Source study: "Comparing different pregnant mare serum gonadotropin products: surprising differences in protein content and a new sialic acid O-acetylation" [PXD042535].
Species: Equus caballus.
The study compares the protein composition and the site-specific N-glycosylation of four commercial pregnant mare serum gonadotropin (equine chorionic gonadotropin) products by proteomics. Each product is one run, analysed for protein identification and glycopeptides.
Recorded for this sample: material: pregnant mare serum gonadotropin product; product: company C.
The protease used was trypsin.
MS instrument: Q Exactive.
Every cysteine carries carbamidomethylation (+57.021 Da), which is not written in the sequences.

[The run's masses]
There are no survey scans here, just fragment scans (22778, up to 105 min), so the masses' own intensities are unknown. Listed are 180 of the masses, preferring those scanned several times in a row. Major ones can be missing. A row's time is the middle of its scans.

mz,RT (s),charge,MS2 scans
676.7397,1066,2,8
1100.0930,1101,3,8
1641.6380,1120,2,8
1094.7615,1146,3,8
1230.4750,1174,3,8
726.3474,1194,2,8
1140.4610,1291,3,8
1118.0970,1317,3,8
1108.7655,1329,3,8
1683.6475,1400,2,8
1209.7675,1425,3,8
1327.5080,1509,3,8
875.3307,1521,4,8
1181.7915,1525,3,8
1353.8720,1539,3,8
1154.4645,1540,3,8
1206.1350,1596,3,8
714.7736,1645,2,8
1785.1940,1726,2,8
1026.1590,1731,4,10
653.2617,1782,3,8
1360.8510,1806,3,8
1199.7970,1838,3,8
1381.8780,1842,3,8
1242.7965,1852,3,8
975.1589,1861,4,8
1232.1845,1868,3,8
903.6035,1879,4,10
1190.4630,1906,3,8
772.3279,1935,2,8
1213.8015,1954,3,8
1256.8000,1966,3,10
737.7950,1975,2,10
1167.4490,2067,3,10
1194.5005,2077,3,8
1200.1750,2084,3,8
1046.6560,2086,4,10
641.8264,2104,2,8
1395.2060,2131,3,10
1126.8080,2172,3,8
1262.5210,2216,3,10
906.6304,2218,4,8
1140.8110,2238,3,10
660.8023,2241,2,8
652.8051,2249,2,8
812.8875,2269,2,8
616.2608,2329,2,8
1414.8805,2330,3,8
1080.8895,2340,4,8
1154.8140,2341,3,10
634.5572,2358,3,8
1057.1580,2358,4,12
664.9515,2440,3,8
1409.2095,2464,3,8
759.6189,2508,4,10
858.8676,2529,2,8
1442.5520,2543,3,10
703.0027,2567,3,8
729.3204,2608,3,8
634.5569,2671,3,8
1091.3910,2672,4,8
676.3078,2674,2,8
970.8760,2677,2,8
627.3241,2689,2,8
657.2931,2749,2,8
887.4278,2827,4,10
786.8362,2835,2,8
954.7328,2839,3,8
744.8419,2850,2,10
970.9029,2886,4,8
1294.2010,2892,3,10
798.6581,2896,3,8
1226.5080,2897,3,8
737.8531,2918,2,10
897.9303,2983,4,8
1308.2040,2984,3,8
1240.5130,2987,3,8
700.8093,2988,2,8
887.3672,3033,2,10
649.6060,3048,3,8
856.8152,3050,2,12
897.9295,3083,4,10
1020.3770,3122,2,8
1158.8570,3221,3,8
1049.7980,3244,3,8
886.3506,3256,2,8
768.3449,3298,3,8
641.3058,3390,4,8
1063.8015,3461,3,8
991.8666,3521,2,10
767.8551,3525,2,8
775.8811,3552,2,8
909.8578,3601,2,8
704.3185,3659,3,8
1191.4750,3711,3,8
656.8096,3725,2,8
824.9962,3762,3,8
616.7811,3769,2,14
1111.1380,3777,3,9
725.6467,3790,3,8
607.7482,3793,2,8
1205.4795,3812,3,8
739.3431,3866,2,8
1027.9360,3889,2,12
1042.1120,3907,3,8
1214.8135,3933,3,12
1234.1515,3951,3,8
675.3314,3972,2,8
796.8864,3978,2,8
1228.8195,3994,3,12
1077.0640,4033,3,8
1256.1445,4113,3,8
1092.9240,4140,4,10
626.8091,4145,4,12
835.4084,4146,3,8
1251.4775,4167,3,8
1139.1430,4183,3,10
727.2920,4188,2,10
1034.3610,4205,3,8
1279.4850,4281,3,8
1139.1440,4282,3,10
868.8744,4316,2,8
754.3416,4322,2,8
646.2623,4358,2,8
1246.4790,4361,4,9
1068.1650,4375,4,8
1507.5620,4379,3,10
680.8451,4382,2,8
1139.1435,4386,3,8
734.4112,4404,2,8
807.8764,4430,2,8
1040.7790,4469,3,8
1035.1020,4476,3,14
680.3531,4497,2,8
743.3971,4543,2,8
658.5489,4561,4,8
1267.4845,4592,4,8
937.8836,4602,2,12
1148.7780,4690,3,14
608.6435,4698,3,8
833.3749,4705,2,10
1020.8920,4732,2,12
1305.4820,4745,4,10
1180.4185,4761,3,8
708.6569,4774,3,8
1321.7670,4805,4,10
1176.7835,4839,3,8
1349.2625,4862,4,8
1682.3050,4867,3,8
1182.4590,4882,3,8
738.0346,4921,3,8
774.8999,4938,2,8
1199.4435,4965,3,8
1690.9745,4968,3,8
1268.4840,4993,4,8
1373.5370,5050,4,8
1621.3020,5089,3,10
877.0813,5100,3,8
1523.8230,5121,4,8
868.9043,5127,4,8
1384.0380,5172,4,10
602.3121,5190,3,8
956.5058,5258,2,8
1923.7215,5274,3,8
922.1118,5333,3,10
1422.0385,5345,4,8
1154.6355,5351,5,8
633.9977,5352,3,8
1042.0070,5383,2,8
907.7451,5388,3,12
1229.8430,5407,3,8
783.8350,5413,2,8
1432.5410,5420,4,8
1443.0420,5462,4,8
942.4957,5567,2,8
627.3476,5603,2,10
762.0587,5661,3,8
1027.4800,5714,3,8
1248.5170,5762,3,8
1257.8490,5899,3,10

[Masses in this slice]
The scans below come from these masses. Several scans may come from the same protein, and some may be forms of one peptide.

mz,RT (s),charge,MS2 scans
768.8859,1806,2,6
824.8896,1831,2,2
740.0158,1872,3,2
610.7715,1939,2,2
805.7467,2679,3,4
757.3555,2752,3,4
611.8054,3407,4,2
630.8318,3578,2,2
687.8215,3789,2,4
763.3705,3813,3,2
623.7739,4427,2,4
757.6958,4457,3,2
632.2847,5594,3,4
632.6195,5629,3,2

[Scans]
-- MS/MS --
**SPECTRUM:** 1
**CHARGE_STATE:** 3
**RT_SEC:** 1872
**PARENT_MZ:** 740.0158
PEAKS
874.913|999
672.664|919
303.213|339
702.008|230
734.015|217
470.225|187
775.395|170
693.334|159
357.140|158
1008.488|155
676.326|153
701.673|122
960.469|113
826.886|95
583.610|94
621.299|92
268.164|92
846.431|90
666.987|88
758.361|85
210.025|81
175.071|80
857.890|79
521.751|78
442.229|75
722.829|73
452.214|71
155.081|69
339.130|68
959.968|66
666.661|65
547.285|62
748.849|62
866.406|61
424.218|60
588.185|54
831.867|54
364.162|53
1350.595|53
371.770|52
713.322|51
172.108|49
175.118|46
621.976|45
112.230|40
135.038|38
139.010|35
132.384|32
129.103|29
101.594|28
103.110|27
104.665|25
Candidate peptides:
- DSPGLPHEPGQEQAVEEDKR [0.99]
From: Golgi membrane protein 1 (GOLM1, A0A9L0R3F3)
Peak annotations: 175.118 = y1, 303.213 = y2, 547.285 = y4, 676.326 = y5, 775.395 = y6, 846.431 = y7, 693.334 = y12++, 874.913 = y15++, 959.968 = y17++, 1008.488 = y18++, 672.664 = y18+++, 701.673 = y19+++, 357.140 = b4, 470.225 = b5, 758.361 = y6-NH3, 748.849 = y13-H2O++, 866.406 = y15-NH3++, 339.130 = b4-H2O, 452.214 = b5-H2O, 713.322 = b14-H2O++, 175.071 = a2, 442.229 = a5, 734.015 = precursor-H2O+++, 155.081 = int. PG, 268.164 = int. PGL, 364.162 = int. PHE, 702.008 = y19+++ 13C, 960.469 = y17++ 13C

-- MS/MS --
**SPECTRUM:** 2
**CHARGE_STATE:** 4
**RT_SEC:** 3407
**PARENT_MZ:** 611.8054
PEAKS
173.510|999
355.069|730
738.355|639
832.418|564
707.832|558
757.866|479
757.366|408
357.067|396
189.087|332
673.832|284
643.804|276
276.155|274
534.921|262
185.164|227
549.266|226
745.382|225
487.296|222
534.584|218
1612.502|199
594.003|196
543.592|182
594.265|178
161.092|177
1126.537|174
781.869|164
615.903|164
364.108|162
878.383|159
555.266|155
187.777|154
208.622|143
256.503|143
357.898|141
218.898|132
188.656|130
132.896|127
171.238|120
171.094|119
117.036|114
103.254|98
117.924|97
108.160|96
Candidate peptides:
- RQGDKEETNEVQVVSEEALQR [0.90]
From: Golgi membrane protein 1 (GOLM1, A0A9L0R3F3)
Peak annotations: 487.296 = y4, 745.382 = y6, 832.418 = y7, 594.265 = b10++, 643.804 = b11++, 707.832 = b12++, 757.366 = b13++, 1126.537 = b20-H2O++, 757.866 = b13++ 13C

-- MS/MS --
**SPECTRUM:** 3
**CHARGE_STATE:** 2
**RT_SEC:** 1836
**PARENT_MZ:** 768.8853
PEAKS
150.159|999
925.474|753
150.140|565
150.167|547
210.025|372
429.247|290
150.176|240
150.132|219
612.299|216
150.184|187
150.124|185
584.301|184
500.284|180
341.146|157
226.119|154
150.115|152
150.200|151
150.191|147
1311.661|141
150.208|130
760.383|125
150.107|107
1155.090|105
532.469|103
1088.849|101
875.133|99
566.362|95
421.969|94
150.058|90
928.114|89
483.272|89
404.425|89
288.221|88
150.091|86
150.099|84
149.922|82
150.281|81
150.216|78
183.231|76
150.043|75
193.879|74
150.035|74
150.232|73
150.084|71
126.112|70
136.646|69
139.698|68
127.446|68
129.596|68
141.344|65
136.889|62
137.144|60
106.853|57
Candidate peptides:
- PQDTGLPQAEAPQGK [0.85]
From: Golgi membrane protein 1 (GOLM1, A0A9L0R3F3)
Peak annotations: 429.247 = y4, 500.284 = y5, 925.474 = y9, 1311.661 = y13, 226.119 = b2, 341.146 = b3, 612.299 = b6, 584.301 = a6

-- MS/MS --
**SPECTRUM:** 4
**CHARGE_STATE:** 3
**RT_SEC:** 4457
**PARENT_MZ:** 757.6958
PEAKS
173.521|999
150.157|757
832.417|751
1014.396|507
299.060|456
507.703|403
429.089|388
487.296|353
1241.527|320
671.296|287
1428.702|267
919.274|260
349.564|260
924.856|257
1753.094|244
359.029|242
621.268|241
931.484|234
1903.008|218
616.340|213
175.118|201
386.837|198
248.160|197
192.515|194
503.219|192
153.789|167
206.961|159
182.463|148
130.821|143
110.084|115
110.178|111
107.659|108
Compared with scan 2, the neutral mass is about 173.13 Da lighter. The peaks in common include that scan's y4 and y7. Moved by the same mass, divided by the ion's charge: scan 2's b10++ to 507.703 (b9++ here), b12++ to 621.268 (b11++ here).
Candidate peptides:
- [-17.0265]-QGDKEETNEVQVVSEEALQR [0.90]
From: Golgi membrane protein 1 (GOLM1, A0A9L0R3F3)
Peak annotations: 175.118 = y1, 487.296 = y4, 616.340 = y5, 832.417 = y7, 931.484 = y8, 1014.396 = b9, 507.703 = b9++, 1241.527 = b11, 621.268 = b11++

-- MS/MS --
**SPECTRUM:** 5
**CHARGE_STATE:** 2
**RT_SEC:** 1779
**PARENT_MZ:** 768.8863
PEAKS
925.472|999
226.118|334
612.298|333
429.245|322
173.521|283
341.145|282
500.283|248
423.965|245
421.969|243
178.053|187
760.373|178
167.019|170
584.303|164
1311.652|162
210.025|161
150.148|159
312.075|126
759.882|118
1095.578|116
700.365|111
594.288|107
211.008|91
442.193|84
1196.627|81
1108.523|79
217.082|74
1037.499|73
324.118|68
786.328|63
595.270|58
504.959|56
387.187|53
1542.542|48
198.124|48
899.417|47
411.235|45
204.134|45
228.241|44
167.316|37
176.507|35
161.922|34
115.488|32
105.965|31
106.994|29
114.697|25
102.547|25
Same precursor as scan 3. The peaks in common include scan 3's b2, b3, b6, y4, y5, y9 and y13.
Candidate peptides:
- PQDTGLPQAEAPQGK [0.99]
From: Golgi membrane protein 1 (GOLM1, A0A9L0R3F3)
Peak annotations: 204.134 = y2, 429.245 = y4, 500.283 = y5, 700.365 = y7, 925.472 = y9, 1095.578 = y11, 1196.627 = y12, 1311.652 = y13, 226.118 = b2, 341.145 = b3, 442.193 = b4, 612.298 = b6, 1108.523 = b11, 411.235 = y4-H2O, 324.118 = b3-NH3, 594.288 = b6-H2O, 595.270 = b6-NH3, 198.124 = a2, 584.303 = a6, 759.882 = precursor-H2O++, 760.373 = precursor-NH3++, 217.082 = int. DT, 387.187 = int. DTGL

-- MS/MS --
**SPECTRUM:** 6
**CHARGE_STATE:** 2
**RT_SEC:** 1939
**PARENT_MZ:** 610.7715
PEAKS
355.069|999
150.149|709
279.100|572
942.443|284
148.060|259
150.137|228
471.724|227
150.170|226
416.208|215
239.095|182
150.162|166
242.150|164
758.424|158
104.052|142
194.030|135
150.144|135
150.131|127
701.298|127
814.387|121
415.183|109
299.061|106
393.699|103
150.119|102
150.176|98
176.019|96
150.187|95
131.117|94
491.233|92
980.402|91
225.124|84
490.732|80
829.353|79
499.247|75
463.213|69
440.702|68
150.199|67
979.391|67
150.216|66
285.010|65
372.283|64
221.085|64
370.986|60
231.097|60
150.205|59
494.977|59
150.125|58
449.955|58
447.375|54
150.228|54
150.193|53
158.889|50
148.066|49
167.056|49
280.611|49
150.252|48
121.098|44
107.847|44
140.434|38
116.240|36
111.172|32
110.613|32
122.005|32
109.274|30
Candidate peptides:
- IQSSHNFQME [0.98]
From: Golgi membrane protein 1 (GOLM1, A0A9L0R3F3)
Peak annotations: 148.060 = y1, 279.100 = y2, 979.391 = y8, 242.150 = b2, 416.208 = b4, 814.387 = b7, 942.443 = b8, 471.724 = b8++, 225.124 = b2-NH3, 463.213 = b8-NH3++, 104.052 = M immonium

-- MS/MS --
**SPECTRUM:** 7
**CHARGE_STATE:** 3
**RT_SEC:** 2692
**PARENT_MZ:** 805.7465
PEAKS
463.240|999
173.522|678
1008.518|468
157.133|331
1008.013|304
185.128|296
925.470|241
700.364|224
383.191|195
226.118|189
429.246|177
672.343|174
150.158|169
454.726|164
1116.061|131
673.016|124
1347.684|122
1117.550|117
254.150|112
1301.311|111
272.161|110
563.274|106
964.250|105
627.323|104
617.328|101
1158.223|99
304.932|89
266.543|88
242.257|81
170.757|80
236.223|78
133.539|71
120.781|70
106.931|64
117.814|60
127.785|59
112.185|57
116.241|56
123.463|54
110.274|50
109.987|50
Relative to scan 5, this peptide measures about 878.46 Da heavier. Recurring here: scan 5's y4, y7 and y9.
Candidate peptides:
- ALSEPQPRPQDTGLPQAEAPQGK [0.90]
From: Golgi membrane protein 1 (GOLM1, A0A9L0R3F3)
Peak annotations: 429.246 = y4, 700.364 = y7, 925.470 = y9, 463.240 = y9++, 1008.013 = y19++, 1116.061 = y21++, 185.128 = b2, 272.161 = b3, 454.726 = y9-NH3++, 254.150 = b3-H2O, 383.191 = b4-H2O, 157.133 = a2, 226.118 = int. PQ, 1008.518 = y19++ 13C

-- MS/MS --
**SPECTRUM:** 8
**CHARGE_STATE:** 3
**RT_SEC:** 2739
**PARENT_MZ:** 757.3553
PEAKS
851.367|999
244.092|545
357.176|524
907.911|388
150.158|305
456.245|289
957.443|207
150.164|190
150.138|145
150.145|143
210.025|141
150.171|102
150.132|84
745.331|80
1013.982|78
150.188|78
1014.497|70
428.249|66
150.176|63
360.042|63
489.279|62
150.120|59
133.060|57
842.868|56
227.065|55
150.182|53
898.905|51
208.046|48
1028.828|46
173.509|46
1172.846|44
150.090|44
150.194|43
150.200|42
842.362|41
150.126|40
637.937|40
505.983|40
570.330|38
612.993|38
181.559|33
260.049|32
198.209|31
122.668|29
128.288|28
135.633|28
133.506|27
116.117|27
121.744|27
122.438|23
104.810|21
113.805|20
Candidate peptides:
- DQLVIPDGQEEQQDADKEGR [0.90]
From: Golgi membrane protein 1 (GOLM1, A0A9L0R3F3)
Peak annotations: 489.279 = y4, 745.331 = y13++, 851.367 = y15++, 907.911 = y16++, 957.443 = y17++, 1013.982 = y18++, 244.092 = b2, 357.176 = b3, 456.245 = b4, 842.362 = y15-H2O++, 898.905 = y16-H2O++, 227.065 = b2-NH3, 428.249 = a4, 842.868 = y15-H2O++ 13C

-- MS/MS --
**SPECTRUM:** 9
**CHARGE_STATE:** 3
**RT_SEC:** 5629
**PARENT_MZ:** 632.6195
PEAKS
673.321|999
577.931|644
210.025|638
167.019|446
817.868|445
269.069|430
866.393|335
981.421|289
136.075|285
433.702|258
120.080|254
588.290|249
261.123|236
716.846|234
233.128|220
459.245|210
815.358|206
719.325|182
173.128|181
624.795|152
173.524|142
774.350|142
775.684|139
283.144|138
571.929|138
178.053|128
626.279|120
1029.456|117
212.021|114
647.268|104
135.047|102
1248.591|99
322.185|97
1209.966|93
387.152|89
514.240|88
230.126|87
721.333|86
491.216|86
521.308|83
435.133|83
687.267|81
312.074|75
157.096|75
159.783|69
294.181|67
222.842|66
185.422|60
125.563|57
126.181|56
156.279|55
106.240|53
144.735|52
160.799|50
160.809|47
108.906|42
Candidate peptides:
- YPSDSPPAVDFMEHFR picked at isotope +1 [0.99]
From: C-X-C motif chemokine 16 (CXCL16, F7CTX0)
Peak annotations: 322.185 = y2, 459.245 = y3, 230.126 = y3++, 588.290 = y4, 719.325 = y5, 866.393 = y6, 433.702 = y6++, 981.421 = y7, 491.216 = y7++, 1248.591 = y10, 624.795 = y10++, 673.321 = y11++, 716.846 = y12++, 774.350 = y13++, 817.868 = y14++, 577.931 = y15+++, 261.123 = b2, 647.268 = b6, 815.358 = b8, 1029.456 = b10, 233.128 = a2, 626.279 = precursor-H2O+++, 387.152 = int. PSDS, 120.080 = F immonium, 136.075 = Y immonium

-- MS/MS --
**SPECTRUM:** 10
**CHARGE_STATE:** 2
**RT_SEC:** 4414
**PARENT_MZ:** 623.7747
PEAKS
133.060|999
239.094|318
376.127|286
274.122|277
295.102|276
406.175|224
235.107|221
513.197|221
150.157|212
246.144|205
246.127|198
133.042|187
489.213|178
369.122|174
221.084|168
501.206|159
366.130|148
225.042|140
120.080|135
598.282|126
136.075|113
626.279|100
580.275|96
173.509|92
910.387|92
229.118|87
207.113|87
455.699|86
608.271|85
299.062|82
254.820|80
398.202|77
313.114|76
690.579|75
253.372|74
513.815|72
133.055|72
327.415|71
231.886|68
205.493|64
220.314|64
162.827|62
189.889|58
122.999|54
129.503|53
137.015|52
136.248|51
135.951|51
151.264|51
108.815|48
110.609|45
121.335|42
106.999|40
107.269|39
Candidate peptides:
- FSYDLSQCIN [0.99]
From: Golgi membrane protein 1 (GOLM1, A0A9L0R3F3)
Peak annotations: 133.060 = y1, 246.144 = y2, 406.175 = y3, 235.107 = b2, 513.197 = b4, 626.279 = b5, 229.118 = y2-NH3, 608.271 = b5-H2O, 207.113 = a2, 598.282 = a5, 366.130 = int. SYD, 376.127 = int. SQC, 489.213 = int. LSQC, 120.080 = F immonium, 133.042 = C(cam) immonium, 136.075 = Y immonium

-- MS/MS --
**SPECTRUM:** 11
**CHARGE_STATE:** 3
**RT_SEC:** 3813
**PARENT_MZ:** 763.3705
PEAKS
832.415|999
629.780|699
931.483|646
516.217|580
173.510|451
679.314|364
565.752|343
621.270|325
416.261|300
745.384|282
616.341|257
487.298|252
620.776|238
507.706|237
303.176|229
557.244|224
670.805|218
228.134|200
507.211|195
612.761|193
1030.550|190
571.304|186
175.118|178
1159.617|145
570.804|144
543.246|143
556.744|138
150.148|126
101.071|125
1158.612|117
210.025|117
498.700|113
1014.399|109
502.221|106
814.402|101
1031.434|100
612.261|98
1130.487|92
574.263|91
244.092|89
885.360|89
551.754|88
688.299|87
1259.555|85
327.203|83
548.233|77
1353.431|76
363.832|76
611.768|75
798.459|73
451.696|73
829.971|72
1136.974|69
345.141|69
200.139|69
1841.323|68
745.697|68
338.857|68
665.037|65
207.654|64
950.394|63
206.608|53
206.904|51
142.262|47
Compared with scan 4, this peptide measures about 17.02 Da heavier. Recurring here: scan 4's y1, y4, y5, y7 and y8. Shifted by that mass, divided by the ion's charge: scan 4's b9 to 1031.434, b9++ to 516.217, b11++ to 629.780.
Candidate peptides:
- QGDKEETNEVQVVSEEALQR [0.99]
From: Golgi membrane protein 1 (GOLM1, A0A9L0R3F3)
Peak annotations: 175.118 = y1, 303.176 = y2, 416.261 = y3, 487.298 = y4, 616.341 = y5, 745.384 = y6, 832.415 = y7, 931.483 = y8, 1030.550 = y9, 1158.612 = y10, 451.696 = b8++, 1031.434 = b9, 516.217 = b9++, 1130.487 = b10, 565.752 = b10++, 629.780 = b11++, 679.314 = b12++, 814.402 = y7-H2O, 570.804 = y10-H2O++, 885.360 = b8-NH3, 1014.399 = b9-NH3, 507.211 = b9-H2O++, 507.706 = b9-NH3++, 556.744 = b10-H2O++, 620.776 = b11-H2O++, 621.270 = b11-NH3++, 670.805 = b12-NH3++, 101.071 = a1, 200.139 = int. VQ-CO, 228.134 = int. VQ, 244.092 = int. NE, 327.203 = int. VQV, 345.141 = int. ETN, 571.304 = y10-H2O++ 13C, 1159.617 = y10 13C

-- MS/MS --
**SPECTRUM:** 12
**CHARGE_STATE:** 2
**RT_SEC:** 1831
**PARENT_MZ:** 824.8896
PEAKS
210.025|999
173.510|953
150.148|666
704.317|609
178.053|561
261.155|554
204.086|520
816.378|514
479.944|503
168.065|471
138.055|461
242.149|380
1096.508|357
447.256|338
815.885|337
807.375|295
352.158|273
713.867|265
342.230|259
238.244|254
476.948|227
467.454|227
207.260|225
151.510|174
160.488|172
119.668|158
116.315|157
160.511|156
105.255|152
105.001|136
Candidate peptides:
- IQSSHNFQMESVNK [0.75]
From: Golgi membrane protein 1 (GOLM1, A0A9L0R3F3), if the peptide is right
Peak annotations: 261.155 = y2, 447.256 = y4, 1096.508 = y9, 704.317 = y12++, 242.149 = b2, 815.885 = precursor-H2O++, 816.378 = precursor-NH3++

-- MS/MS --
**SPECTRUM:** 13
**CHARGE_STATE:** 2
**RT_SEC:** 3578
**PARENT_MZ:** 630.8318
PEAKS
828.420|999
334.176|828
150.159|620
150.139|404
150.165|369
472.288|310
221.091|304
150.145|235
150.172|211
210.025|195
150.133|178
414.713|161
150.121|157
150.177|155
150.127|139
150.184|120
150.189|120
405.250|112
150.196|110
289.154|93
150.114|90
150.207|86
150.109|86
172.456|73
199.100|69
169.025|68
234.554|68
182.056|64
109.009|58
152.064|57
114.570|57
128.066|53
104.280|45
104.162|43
Candidate peptides:
- GYLVPSGDPSLR [0.90]
From: Latent-transforming growth factor beta-binding protein 4 (LTBP4, A0A3Q2GSE1)
Peak annotations: 472.288 = y4, 828.420 = y8, 414.713 = y8++, 221.091 = b2, 334.176 = b3

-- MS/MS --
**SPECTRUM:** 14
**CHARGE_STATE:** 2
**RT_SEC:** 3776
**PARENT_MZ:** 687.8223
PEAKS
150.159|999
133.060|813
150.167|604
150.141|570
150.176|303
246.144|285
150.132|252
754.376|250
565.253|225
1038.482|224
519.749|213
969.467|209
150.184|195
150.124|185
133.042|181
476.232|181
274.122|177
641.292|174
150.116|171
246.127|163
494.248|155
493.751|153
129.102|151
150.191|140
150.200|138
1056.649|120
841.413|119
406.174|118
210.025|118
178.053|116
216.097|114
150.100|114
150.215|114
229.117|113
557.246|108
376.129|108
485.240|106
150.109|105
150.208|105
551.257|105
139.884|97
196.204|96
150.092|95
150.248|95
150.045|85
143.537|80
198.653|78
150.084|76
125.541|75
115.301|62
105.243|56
Compared with scan 10, the neutral mass is about 128.10 Da heavier. Recurring here: scan 10's y1, y2 and y3. Moved by the same mass: that scan's b4 to 641.292 (b5 here), b5 to 754.376 (b6 here).
Candidate peptides:
- KFSYDLSQCIN [0.99]
From: Golgi membrane protein 1 (GOLM1, A0A9L0R3F3)
Peak annotations: 133.060 = y1, 246.144 = y2, 406.174 = y3, 641.292 = b5, 754.376 = b6, 841.413 = b7, 969.467 = b8, 485.240 = b8++, 565.253 = b9++, 229.117 = y2-NH3, 476.232 = b8-H2O++, 376.129 = int. SQC, 133.042 = C(cam) immonium

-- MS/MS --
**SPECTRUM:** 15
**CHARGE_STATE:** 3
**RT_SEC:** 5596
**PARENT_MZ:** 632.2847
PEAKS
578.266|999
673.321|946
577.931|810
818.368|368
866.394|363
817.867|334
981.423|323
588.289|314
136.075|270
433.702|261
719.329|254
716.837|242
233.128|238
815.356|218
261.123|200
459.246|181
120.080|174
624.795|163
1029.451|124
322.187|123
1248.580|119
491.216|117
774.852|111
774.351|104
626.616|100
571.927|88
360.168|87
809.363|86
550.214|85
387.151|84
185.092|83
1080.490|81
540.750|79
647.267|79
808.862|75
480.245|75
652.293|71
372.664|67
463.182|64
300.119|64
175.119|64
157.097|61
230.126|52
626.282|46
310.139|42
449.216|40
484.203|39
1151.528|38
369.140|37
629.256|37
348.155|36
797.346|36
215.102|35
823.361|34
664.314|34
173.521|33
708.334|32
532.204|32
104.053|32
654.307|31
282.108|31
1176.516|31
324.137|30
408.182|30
Candidate peptides:
- YPSDSPPAVDFMEHFR [0.80]
- PYSDSPPAVDFMEHFR [0.20]
From: C-X-C motif chemokine 16 (CXCL16, F7CTX0), if the peptide is right
Peak annotations for the first candidate: 175.119 = y1, 322.187 = y2, 459.246 = y3, 230.126 = y3++, 588.289 = y4, 719.329 = y5, 360.168 = y5++, 866.394 = y6, 433.702 = y6++, 981.423 = y7, 491.216 = y7++, 1080.490 = y8, 540.750 = y8++, 1151.528 = y9, 1248.580 = y10, 624.795 = y10++, 673.321 = y11++, 716.837 = y12++, 774.351 = y13++, 817.867 = y14++, 577.931 = y15+++, 261.123 = b2, 348.155 = b3, 463.182 = b4, 550.214 = b5, 647.267 = b6, 815.356 = b8, 1029.451 = b10, 1176.516 = b11, 664.314 = y11-H2O++, 808.862 = y14-H2O++, 532.204 = b5-H2O, 629.256 = b6-H2O, 797.346 = b8-H2O, 233.128 = a2, 626.282 = precursor-H2O+++, 626.616 = precursor-NH3+++, 157.097 = int. PS-CO, 185.092 = int. PS, 215.102 = int. VD, 282.108 = int. PSD-H2O, 300.119 = int. PSD, 387.151 = int. PSDS, 480.245 = int. PPAVD, 484.203 = int. PSDSP, 104.053 = M immonium, 120.080 = F immonium, 136.075 = Y immonium, 578.266 = y15+++ 13C, 774.852 = y13++ 13C, 809.363 = y14-H2O++ 13C, 818.368 = y14++ 13C

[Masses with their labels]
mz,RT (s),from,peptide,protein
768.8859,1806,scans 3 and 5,PQDTGLPQAEAPQGK,GOLM1
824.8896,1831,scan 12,IQSSHNFQMESVNK (uncertain),"GOLM1, if the peptide is right"
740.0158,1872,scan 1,DSPGLPHEPGQEQAVEEDKR,GOLM1
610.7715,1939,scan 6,IQSSHNFQME,GOLM1
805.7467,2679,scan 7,ALSEPQPRPQDTGLPQAEAPQGK,GOLM1
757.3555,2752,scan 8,DQLVIPDGQEEQQDADKEGR,GOLM1
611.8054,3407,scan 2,RQGDKEETNEVQVVSEEALQR,GOLM1
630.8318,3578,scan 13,GYLVPSGDPSLR,LTBP4
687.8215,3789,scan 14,KFSYDLSQCIN,GOLM1
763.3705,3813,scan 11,QGDKEETNEVQVVSEEALQR,GOLM1
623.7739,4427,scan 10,FSYDLSQCIN,GOLM1
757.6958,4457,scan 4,[-17.0265]-QGDKEETNEVQVVSEEALQR,GOLM1
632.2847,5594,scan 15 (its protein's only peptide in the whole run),YPSDSPPAVDFMEHFR (uncertain),"CXCL16, if the peptide is right (rests on one peptide)"
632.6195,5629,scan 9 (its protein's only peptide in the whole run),YPSDSPPAVDFMEHFR picked at isotope +1,CXCL16 (rests on one peptide)

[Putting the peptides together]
- Scans 1, 2, 3, 4, 5, 6, 7, 8, 10, 11 and 14: 9 peptides of Golgi membrane protein 1 (GOLM1, A0A9L0R3F3). These scans cover residues 84-93, 151-161, 231-253, 277-317 and 351-370 of its 431 residues. Scan 12 may belong here too.